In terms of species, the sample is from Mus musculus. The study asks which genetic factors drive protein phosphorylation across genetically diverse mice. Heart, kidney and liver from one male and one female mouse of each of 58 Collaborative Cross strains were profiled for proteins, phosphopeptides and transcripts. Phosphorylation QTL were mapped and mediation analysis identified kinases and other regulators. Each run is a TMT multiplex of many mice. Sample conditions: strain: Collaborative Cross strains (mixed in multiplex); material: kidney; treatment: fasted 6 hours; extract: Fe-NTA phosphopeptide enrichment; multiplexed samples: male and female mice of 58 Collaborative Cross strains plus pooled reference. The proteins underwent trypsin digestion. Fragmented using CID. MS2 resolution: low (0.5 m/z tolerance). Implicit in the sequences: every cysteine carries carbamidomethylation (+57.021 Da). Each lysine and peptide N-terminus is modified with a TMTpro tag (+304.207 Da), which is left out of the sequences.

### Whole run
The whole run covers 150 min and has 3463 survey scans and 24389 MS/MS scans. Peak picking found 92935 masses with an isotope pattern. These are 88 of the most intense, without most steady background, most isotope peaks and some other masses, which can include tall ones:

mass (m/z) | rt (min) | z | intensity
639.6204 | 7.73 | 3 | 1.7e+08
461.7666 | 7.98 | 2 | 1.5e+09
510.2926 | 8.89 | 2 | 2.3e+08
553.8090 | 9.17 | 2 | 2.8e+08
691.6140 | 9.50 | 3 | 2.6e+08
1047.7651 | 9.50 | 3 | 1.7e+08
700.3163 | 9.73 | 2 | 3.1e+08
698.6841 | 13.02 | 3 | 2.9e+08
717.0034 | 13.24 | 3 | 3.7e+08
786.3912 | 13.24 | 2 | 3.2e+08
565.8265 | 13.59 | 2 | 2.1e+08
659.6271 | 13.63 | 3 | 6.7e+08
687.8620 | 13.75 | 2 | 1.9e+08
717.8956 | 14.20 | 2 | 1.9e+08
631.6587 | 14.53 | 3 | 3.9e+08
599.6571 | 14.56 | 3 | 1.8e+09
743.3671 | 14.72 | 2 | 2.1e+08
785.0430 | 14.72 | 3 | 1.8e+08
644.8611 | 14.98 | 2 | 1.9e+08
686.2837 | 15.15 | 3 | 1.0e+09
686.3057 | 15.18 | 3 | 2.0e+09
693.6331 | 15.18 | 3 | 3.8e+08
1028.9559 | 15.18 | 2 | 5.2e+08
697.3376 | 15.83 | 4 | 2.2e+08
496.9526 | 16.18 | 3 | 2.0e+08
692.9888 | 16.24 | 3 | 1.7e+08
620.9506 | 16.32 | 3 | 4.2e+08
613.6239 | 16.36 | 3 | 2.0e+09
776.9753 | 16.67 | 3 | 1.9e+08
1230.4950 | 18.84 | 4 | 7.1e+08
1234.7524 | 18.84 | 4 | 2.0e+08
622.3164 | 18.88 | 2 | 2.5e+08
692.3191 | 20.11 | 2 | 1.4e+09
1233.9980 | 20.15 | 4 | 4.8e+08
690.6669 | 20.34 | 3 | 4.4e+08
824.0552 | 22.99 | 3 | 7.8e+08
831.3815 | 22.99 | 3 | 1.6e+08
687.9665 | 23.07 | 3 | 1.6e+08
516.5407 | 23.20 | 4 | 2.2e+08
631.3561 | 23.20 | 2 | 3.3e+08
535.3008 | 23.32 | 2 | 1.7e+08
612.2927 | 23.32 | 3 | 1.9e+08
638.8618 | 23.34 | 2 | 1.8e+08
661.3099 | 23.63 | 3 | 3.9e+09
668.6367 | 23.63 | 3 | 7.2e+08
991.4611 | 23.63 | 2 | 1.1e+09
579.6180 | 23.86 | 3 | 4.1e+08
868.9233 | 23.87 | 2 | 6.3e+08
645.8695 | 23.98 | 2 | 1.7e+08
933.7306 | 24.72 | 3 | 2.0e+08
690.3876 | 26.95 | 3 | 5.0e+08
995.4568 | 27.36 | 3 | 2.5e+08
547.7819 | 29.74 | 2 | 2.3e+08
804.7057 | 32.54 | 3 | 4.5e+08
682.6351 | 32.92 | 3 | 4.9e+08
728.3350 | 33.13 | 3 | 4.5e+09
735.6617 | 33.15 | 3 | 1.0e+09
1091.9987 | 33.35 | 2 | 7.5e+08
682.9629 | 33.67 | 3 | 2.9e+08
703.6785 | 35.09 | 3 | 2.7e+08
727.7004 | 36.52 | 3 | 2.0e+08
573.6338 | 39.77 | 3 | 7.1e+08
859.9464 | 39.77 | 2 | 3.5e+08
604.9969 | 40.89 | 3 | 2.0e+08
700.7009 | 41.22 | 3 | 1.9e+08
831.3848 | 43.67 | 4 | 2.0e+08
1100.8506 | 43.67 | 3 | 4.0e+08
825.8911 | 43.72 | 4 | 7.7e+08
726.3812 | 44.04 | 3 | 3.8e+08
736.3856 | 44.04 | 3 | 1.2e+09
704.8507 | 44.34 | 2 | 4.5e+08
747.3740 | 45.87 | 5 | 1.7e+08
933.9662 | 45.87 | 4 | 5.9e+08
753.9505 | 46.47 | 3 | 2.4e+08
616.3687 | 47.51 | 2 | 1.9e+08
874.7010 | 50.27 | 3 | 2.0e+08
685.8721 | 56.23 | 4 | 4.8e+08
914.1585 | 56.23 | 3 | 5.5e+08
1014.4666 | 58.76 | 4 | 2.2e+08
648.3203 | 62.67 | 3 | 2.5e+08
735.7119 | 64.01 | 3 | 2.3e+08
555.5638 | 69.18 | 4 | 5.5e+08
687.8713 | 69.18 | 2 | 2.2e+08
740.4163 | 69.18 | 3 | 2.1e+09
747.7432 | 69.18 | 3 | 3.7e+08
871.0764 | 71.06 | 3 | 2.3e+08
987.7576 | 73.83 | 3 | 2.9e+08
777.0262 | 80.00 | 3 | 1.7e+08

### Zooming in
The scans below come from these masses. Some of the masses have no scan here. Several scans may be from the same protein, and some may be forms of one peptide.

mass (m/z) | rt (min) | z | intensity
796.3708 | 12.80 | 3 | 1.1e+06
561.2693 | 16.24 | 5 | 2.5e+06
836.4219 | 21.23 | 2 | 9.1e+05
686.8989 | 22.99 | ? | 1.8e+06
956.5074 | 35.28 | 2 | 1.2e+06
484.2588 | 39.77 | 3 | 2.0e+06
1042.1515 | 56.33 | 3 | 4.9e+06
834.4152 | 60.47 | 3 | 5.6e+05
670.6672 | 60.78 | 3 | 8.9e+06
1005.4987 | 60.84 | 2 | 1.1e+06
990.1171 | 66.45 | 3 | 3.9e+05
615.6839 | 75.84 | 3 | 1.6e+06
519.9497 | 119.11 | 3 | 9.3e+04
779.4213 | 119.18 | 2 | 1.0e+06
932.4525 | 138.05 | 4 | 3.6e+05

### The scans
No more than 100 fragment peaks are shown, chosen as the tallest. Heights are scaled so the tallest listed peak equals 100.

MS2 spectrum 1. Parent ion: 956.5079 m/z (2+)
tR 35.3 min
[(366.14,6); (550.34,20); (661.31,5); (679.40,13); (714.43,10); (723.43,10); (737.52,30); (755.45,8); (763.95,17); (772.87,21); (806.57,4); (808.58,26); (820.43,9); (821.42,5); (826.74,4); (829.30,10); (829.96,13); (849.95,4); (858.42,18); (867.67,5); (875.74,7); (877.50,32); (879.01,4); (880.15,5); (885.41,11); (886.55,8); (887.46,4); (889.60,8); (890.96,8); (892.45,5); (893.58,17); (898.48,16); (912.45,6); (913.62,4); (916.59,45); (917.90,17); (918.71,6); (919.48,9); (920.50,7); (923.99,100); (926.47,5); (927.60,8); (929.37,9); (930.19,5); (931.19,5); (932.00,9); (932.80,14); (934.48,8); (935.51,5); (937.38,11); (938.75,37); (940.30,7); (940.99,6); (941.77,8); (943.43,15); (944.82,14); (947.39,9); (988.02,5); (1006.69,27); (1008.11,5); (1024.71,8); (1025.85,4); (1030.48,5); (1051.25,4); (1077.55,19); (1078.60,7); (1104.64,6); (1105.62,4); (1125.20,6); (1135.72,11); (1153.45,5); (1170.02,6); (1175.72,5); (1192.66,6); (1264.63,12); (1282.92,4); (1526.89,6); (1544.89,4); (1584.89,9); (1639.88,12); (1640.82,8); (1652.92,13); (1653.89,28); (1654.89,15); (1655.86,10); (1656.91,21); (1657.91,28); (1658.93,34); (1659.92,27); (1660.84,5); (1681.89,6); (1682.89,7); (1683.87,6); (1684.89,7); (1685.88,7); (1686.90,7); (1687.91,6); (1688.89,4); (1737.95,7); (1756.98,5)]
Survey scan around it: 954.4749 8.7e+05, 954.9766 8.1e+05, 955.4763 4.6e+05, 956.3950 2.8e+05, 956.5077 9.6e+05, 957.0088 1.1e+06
Assigned peaks:
- 550.34: y4
- 679.40: y5
- 937.38: y7
- 737.52: b1
- 808.58: b2
- 1104.64: b4
- 1737.95: b9
- 661.31: y5-H2O
- 919.48: y7-H2O
- 1077.55: y9-H3PO4
- 877.50: b3-H3PO4
- 1006.69: b4-H3PO4
- 1135.72: b5-H3PO4
- 1264.63: b6-H3PO4
- 714.43: b7-H3PO4 2+
- 1526.89: b8-H3PO4
- 1639.88: b9-H3PO4
- 820.43: b9-H3PO4 2+
- 947.39: parent-H2O 2+
- 1078.60: y9-H3PO4 13C
- 1105.62: b4 13C
- 1640.82: b9-H3PO4 13C
Possible identities:
* KAS(ph)EEEYVIR (99%)

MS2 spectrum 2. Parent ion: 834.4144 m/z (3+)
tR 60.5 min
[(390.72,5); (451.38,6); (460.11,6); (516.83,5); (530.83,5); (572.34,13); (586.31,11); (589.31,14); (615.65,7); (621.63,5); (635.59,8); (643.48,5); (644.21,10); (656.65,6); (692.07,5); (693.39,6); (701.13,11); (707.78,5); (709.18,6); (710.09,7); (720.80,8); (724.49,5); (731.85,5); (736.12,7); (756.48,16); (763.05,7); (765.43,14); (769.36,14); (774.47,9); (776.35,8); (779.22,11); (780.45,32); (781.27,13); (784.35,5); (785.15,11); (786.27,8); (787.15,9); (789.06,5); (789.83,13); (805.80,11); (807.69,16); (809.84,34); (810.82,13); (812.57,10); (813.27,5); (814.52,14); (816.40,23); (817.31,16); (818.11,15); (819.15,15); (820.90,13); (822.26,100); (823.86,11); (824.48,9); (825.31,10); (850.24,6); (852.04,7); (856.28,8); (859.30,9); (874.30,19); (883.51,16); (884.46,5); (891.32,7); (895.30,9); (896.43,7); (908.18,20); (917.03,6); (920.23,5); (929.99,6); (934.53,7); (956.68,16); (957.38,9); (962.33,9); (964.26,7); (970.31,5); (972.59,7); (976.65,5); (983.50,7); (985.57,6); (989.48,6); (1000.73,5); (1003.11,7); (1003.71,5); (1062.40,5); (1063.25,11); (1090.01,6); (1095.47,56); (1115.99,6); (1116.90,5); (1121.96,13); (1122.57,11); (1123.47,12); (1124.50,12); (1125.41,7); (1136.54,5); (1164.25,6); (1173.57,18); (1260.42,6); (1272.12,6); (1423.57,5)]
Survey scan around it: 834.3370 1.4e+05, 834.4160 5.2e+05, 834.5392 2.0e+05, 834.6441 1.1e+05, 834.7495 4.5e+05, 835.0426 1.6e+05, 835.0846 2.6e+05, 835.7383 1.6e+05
Assigned peaks:
- 460.11: y4
- 589.31: y5
- 874.30: y8
- 1173.57: y11
- 1260.42: y12
- 1423.57: y13
- 769.36: y14 2+
- 812.57: y15 2+
- 693.39: b9 2+
- 814.52: b11 2+
- 957.38: b14 2+
- 1164.25: b18 2+
- 856.28: y8-H2O
- 780.45: b4-H3PO4
- 390.72: b4-H3PO4 2+
- 701.13: b10-H3PO4 2+
- 765.43: b11-H3PO4 2+
- 908.18: b14-H3PO4 2+
- 572.34: b7-H3PO4 2+ or y5-NH3
- 781.27: b4-H3PO4 13C
Possible identities:
* RIS(ph)HSLYSGIEGLDESPTR (80%)
* RISHS(ph)LYSGIEGLDESPTR (10%)
* RISHSLYS(ph)GIEGLDESPTR (5%)

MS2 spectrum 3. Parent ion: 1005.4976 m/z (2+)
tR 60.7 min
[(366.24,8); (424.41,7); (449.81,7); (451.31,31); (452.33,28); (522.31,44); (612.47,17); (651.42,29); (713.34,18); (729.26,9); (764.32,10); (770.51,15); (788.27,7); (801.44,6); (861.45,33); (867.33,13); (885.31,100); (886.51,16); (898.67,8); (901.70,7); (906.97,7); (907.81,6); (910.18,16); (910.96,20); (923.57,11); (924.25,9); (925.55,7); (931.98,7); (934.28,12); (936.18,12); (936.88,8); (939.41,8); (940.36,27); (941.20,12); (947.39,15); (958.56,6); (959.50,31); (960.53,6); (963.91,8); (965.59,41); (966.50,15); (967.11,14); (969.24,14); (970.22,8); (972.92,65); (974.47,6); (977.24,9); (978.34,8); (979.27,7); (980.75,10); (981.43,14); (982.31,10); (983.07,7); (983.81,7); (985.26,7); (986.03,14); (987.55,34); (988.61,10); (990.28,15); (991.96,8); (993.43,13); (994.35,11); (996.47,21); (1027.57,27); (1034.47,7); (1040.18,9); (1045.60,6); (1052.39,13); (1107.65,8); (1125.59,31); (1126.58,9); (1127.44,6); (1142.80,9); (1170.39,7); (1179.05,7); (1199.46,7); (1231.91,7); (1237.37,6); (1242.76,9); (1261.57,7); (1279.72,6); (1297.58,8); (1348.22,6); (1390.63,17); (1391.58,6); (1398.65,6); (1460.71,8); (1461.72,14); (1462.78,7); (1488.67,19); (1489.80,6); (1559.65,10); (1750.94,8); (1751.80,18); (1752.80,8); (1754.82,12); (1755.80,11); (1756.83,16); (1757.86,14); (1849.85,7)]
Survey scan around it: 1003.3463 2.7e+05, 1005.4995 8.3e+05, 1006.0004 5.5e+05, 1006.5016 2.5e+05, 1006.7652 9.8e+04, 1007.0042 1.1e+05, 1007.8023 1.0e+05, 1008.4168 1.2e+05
Assigned peaks:
- 451.31: y1
- 522.31: y2
- 651.42: y3
- 861.45: y5
- 958.56: y6
- 1125.59: y7
- 1297.58: y9
- 1398.65: y10
- 452.33: b1
- 713.34: b3
- 770.51: b4
- 885.31: b5
- 1052.39: b6
- 1488.67: b10
- 1559.65: b11
- 1027.57: y7-H3PO4
- 1107.65: y7-H2O
- 1279.72: y9-H2O
- 1460.71: y11-H3PO4
- 867.33: b5-H2O
- 1034.47: b6-H2O
- 1261.57: b9-H3PO4
- 1390.63: b10-H3PO4
- 1461.72: b11-H3PO4
- 424.41: a1
- 996.47: parent-H2O 2+
- 886.51: b5 13C
- 1126.58: y7 13C
- 1391.58: b10-H3PO4 13C
- 1462.78: b11-H3PO4 13C
- 1489.80: b10 13C
Possible identities:
* FCTGDS(ph)PPLEAK (99%)

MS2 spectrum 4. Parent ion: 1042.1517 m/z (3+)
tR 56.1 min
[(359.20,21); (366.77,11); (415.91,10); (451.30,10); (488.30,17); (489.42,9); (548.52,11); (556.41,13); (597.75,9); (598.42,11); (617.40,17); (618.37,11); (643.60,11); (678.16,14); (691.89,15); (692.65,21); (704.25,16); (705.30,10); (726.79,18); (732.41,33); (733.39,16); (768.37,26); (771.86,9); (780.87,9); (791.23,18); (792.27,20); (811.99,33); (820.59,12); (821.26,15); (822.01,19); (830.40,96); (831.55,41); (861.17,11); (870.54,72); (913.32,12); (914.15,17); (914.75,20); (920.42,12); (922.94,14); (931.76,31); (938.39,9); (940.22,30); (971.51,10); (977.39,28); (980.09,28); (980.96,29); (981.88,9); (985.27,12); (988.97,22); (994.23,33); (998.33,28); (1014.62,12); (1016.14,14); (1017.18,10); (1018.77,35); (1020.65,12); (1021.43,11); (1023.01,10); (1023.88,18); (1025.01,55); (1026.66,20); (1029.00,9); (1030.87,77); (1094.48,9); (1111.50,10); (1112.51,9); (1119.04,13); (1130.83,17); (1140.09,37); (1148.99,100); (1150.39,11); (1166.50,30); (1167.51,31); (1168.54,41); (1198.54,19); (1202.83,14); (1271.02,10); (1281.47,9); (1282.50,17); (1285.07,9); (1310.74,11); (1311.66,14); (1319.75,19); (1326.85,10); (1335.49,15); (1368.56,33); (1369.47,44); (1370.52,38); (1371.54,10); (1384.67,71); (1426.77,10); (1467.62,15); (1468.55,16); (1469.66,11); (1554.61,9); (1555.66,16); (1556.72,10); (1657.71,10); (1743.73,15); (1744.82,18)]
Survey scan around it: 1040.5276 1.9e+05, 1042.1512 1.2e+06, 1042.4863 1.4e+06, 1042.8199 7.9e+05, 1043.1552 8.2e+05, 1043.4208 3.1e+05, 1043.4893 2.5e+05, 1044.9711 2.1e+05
Assigned peaks:
- 359.20: y3
- 488.30: y4
- 704.25: y6
- 791.23: y7
- 938.39: y8
- 1166.50: y10
- 1281.47: y11
- 1368.56: y12
- 1467.62: y13
- 1554.61: y14
- 830.40: b4
- 998.33: b6
- 1111.50: b7
- 556.41: b7 2+
- 691.89: b10 2+
- 1657.71: b13
- 980.09: b16 2+
- 1167.51: b19 2+
- 732.41: b4-H3PO4
- 366.77: b4-H3PO4 2+
- 1426.77: b25-H3PO4 2+
- 617.40: y5 or b3-H3PO4
- 1094.48: b7-NH3 or b18 2+
- 733.39: b4-H3PO4 13C
- 831.55: b4 13C
- 1468.55: y13 13C
Possible identities:
* RS(ph)SDPALTGLSTSVSDNNFSSEEPSR (35%)
* RSS(ph)DPALTGLSTSVSDNNFSSEEPSR (30%)
* RSSDPALT(ph)GLSTSVSDNNFSSEEPSR (15%)
* RSSDPALTGLS(ph)TSVSDNNFSSEEPSR (5%)
* other (15%)

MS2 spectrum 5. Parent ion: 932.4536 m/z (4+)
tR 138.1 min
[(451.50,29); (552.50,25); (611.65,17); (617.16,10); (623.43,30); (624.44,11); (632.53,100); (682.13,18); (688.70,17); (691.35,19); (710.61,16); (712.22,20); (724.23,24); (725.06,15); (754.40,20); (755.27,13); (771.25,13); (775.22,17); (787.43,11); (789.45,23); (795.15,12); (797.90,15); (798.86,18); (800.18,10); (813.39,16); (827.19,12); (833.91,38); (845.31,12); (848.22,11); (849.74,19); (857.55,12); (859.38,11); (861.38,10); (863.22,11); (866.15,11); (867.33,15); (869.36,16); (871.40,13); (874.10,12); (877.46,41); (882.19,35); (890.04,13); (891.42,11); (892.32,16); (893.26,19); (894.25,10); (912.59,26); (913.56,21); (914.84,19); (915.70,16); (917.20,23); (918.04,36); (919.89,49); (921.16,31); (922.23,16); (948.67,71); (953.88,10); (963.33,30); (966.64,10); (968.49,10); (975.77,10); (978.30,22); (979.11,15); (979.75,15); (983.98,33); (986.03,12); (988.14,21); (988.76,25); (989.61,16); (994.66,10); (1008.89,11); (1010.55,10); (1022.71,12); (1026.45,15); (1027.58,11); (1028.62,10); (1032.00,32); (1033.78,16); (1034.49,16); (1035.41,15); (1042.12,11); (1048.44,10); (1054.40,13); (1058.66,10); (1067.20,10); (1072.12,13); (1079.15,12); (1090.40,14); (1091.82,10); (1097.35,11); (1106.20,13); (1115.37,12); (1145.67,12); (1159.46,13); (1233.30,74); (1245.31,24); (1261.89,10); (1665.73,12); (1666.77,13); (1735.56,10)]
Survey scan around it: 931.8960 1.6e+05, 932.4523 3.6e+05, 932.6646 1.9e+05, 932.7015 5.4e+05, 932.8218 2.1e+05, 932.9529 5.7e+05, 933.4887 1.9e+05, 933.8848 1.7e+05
Assigned peaks:
- 451.50: y1
- 552.50: y2
- 623.43: y3
- 632.53: y9 2+
- 682.13: y10 2+
- 710.61: y11 2+
- 775.22: y12 2+
- 988.14: y16 2+
- 1032.00: y17 2+
- 1067.20: y18 2+
- 1665.73: b11
- 1090.40: b16 2+
- 754.40: y4 or b3-H2O
- 624.44: y3 13C
- 1666.77: b11 13C
Possible identities:
* WNS(ph)NDFIDAFASPTEVEGVPDPTVMATK (75%)
* WNSNDFIDAFAS(ph)PTEVEGVPDPTVMATK (10%)

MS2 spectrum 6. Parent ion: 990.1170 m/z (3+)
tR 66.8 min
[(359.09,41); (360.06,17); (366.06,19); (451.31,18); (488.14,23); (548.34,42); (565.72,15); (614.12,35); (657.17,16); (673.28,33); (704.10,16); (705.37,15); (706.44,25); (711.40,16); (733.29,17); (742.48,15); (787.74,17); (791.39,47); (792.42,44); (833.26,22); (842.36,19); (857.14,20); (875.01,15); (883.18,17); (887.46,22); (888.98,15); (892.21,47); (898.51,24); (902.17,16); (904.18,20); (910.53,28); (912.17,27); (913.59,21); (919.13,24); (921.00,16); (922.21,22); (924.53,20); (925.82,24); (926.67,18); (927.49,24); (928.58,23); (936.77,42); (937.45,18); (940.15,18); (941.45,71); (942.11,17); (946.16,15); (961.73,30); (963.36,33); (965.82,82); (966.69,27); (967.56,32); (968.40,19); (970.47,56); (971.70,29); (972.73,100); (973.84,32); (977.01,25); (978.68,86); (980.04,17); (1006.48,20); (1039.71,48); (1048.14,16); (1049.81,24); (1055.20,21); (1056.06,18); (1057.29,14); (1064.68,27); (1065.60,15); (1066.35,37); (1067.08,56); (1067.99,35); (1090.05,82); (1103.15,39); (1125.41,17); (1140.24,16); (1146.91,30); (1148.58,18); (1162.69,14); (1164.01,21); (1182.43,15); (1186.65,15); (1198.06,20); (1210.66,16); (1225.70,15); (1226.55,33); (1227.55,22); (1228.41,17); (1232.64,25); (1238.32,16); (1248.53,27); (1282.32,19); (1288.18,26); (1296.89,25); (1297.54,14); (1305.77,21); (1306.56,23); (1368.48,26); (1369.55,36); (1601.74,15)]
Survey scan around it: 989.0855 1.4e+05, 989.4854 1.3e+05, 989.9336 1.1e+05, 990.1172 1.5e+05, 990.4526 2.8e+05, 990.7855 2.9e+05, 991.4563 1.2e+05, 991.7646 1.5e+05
Assigned peaks:
- 359.09: y3
- 488.14: y4
- 704.10: y6
- 791.39: y7
- 1368.48: y12
- 842.36: b5
- 1226.55: b9
- 902.17: b15 2+
- 1305.77: b22 2+
- 673.28: b4-H3PO4
- 937.45: b6-H2O
- 742.48: b12-H2O 2+
- 1227.55: b9 13C
Possible identities:
* SS(ph)DPALTGLSTSVSDNNFSSEEPSR (55%)
* S(ph)SDPALTGLSTSVSDNNFSSEEPSR (15%)
* SSDPALTGLSTSVS(ph)DNNFSSEEPSR (5%)
* other (25%)

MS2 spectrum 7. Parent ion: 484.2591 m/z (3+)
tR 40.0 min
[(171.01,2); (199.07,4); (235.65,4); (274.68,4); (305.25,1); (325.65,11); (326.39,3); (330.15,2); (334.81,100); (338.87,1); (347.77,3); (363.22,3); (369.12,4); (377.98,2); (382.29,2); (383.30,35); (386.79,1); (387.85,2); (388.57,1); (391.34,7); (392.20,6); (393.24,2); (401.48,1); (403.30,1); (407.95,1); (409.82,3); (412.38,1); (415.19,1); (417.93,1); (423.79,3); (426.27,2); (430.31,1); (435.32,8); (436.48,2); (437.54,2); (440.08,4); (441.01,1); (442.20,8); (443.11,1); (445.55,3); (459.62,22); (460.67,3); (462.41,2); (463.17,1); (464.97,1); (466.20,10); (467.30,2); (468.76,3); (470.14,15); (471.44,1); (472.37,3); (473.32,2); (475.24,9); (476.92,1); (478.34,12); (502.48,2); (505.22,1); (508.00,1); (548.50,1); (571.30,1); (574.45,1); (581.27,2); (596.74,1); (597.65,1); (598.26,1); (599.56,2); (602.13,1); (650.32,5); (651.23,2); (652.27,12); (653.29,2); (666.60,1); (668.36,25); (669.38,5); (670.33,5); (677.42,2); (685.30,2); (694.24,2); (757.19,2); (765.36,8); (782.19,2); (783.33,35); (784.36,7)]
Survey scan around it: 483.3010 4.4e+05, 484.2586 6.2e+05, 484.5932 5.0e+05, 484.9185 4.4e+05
Assigned peaks:
- 783.33: y6
- 581.27: b2
- 668.36: b3
- 652.27: y5-NH3
- 650.32: b3-H2O
- 334.81: b3 2+ or y5 2+
- 478.34: parent-H2O 3+
- 651.23: b3-H2O 13C
- 653.29: y5-NH3 13C
- 784.36: y6 13C
Possible identities:
* LYSNLLTS(ph)R (25%)
* T(ph)PSLPTPPTR (15%)
* LYSNLLT(ph)SR (10%)
* other (50%)

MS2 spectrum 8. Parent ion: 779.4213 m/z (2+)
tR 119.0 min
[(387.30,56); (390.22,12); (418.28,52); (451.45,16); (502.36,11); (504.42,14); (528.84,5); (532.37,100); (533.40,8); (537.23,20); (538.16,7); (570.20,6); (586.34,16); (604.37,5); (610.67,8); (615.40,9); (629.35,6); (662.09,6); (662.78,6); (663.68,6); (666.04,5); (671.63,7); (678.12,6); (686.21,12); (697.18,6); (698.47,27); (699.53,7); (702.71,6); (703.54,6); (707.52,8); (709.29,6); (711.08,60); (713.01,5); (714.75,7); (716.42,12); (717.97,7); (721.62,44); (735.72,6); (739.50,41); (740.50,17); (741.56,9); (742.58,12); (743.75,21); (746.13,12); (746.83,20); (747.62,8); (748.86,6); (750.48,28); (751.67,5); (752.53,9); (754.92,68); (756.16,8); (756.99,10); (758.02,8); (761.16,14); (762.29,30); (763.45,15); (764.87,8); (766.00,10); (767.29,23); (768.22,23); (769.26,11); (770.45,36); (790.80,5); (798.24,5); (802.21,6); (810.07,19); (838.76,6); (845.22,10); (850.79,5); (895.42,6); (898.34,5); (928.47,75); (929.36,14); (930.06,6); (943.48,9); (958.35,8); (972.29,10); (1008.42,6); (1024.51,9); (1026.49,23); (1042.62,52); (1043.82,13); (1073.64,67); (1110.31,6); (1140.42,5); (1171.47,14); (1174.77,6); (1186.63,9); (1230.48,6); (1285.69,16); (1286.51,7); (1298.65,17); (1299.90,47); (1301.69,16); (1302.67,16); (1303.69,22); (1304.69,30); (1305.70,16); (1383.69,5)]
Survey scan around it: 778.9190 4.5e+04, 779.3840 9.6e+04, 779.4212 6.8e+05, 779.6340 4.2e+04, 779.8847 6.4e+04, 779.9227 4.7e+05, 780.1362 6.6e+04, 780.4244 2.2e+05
Assigned peaks:
- 387.30: y3
- 502.36: y4
- 615.40: y5
- 762.29: y6
- 1026.49: y8
- 418.28: b1
- 532.37: b2
- 629.35: b3
- 943.48: b5
- 1171.47: b7
- 1383.69: b9
- 928.47: y8-H3PO4
- 1008.42: y8-H2O
- 1042.62: y9-H3PO4
- 698.47: b4-H3PO4
- 1073.64: b7-H3PO4
- 1186.63: b8-H3PO4
- 1285.69: b9-H3PO4
- 390.22: a1
- 504.42: a2
- 770.45: parent-H2O 2+
- 533.40: b2 13C
- 699.53: b4-H3PO4 13C
- 763.45: y6 13C
- 1286.51: b9-H3PO4 13C
Possible identities:
* LNPS(ph)FLDLVR (99%)

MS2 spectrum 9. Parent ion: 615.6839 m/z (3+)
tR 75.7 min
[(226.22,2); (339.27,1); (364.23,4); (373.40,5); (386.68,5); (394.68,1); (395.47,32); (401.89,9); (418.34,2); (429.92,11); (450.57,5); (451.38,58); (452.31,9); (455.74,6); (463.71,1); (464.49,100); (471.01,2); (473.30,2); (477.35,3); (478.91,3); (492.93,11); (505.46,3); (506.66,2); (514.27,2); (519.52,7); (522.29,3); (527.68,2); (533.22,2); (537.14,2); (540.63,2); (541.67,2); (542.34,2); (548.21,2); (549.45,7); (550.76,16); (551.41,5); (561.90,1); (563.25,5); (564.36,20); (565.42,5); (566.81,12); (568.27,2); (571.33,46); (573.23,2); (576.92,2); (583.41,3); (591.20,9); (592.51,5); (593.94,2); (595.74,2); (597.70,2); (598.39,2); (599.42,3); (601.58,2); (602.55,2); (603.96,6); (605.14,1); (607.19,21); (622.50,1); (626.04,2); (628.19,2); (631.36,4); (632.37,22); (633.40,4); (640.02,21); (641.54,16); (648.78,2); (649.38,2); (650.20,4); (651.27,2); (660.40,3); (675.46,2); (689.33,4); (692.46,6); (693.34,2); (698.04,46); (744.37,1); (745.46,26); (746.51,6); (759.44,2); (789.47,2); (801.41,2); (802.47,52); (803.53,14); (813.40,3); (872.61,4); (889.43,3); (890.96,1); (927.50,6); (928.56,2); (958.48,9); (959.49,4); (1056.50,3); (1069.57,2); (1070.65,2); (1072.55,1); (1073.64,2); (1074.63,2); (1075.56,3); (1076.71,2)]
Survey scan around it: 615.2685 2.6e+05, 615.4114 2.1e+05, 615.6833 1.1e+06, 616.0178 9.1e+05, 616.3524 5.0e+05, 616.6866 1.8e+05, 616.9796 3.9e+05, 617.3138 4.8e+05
Assigned peaks:
- 451.38: y1
- 564.36: y2
- 692.46: y3
- 395.47: y4 2+
- 478.91: y5 2+
- 522.29: y6 2+
- 550.76: y7 2+
- 607.19: y8 2+
- 632.37: b3
- 745.46: b4
- 802.47: b5
- 401.89: b5 2+
- 889.43: b6
- 1056.50: b7
- 641.54: b9 2+
- 698.04: b10 2+
- 429.92: y5-H3PO4 2+
- 473.30: y6-H3PO4 2+
- 958.48: b7-H3PO4
- 592.51: b9-H3PO4 2+
- 452.31: y1 13C
- 565.42: y2 13C
- 633.40: b3 13C
- 693.34: y3 13C
- 746.51: b4 13C
- 803.53: b5 13C
- 959.49: b7-H3PO4 13C
Possible identities:
* DLVLGSS(ph)PQLK (99%)

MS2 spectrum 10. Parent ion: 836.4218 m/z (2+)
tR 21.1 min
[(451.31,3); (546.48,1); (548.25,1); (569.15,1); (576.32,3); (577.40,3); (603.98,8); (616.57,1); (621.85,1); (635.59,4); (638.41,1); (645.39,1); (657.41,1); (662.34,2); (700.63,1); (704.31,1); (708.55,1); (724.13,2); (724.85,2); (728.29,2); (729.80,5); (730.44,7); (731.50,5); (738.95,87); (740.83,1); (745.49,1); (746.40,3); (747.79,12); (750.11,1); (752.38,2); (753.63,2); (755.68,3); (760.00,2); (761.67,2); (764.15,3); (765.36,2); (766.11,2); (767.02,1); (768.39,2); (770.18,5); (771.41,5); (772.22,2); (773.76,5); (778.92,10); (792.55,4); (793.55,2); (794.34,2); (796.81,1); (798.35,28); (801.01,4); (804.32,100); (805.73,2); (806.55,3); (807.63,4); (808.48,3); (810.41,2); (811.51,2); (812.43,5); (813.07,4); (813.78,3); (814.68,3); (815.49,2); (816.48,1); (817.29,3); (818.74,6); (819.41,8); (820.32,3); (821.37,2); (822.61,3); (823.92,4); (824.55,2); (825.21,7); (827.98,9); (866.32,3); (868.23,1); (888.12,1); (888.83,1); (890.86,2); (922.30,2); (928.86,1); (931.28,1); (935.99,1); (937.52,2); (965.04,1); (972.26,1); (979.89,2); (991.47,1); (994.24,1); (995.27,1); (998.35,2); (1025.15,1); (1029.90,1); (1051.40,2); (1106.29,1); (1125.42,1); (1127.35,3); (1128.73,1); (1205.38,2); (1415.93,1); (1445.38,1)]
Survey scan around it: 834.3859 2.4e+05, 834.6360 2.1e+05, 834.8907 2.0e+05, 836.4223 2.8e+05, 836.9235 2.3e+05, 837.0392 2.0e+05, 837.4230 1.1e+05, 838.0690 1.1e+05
Assigned peaks:
- 451.31: y1
- 576.32: b2
- 730.44: y4-H3PO4
- 810.41: y4-H2O
- 746.40: b4-H3PO4
Possible identities:
* RDST(ph)PS(ph)LK (45%)
* RDS(ph)TPS(ph)LK (40%)

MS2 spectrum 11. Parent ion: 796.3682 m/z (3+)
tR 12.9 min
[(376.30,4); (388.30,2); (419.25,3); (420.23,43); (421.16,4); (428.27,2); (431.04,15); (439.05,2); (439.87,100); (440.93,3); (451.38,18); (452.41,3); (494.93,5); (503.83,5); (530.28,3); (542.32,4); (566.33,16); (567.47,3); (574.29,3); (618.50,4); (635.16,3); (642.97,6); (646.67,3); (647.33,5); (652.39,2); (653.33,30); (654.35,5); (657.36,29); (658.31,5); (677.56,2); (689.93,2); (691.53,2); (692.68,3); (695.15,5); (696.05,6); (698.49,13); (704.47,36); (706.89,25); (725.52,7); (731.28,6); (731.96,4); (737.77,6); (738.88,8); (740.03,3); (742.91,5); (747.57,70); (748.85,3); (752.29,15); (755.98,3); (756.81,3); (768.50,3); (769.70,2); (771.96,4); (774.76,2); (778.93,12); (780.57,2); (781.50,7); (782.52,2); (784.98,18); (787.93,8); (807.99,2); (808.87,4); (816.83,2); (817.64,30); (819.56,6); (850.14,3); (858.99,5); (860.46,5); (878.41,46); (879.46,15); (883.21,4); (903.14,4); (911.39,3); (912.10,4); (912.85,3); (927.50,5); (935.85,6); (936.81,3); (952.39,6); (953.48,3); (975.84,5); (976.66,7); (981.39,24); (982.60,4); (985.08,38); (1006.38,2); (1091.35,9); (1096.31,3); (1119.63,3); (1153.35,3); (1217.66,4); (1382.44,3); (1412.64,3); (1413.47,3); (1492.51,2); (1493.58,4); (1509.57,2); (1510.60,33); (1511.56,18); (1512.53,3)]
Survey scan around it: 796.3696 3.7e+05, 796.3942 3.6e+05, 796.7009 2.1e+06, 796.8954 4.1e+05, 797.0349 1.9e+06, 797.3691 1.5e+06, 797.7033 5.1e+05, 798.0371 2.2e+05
Assigned peaks:
- 451.38: y1
- 566.33: y2
- 653.33: y3
- 781.50: y4
- 878.41: y5
- 439.87: y5 2+
- 768.50: y11 2+
- 816.83: y12 2+
- 420.23: b1
- 574.29: b3
- 981.39: b6
- 1509.57: b11
- 911.39: b14 2+
- 860.46: y5-H2O
- 657.36: b4-H3PO4
- 421.16: b1 13C
- 452.41: y1 13C
- 567.47: y2 13C
- 654.35: y3 13C
- 658.31: b4-H3PO4 13C
- 782.52: y4 13C
- 879.46: y5 13C
Possible identities:
* DPGT(ph)PENGNDQPQSDK (99%)

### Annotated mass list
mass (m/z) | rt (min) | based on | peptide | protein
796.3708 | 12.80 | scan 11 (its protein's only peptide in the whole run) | DPGT(ph)PENGNDQPQSDK | Emcn (rests on one peptide)
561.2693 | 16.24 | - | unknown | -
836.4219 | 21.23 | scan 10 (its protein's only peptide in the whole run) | RDST(ph)PS(ph)LK (site uncertain) | Ldlrap1 (rests on one peptide)
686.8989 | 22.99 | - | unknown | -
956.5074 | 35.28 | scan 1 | KAS(ph)EEEYVIR | Arhgef6
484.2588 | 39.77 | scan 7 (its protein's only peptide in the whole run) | LYSNLLTS(ph)R (only a guess) | Sema6d, if the peptide is right (rests on one peptide)
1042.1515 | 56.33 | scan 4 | RS(ph)SDPALTGLSTSVSDNNFSSEEPSR (site uncertain) | Pard3
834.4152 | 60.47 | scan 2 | RIS(ph)HSLYSGIEGLDESPTR (site uncertain) | Pard3
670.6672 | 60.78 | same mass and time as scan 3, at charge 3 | FCTGDS(ph)PPLEAK | Sowahc
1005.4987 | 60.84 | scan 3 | FCTGDS(ph)PPLEAK | Sowahc
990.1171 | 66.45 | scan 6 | SS(ph)DPALTGLSTSVSDNNFSSEEPSR (uncertain) | Pard3, if the peptide is right
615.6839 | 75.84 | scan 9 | DLVLGSS(ph)PQLK | Sowahc
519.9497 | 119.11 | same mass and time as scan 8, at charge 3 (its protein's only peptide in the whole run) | LNPS(ph)FLDLVR | Slc22a2 (rests on one peptide)
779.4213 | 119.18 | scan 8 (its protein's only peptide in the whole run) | LNPS(ph)FLDLVR | Slc22a2 (rests on one peptide)
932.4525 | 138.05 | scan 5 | WNS(ph)NDFIDAFASPTEVEGVPDPTVMATK (site uncertain) | Pitpnm1

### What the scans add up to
- Scans 2 and 4: 2 peptides of Partitioning defective 3 homolog (Pard3, Q99NH2). These scans cover residues 142-167 and 713-731 of its 1333 residues. Scan 6 may belong here too.
- Scans 3 and 9: 2 peptides of Ankyrin repeat domain-containing protein SOWAHC (Sowahc, Q8C0J6). These scans cover residues 77-88 and 199-209 of its 512 residues.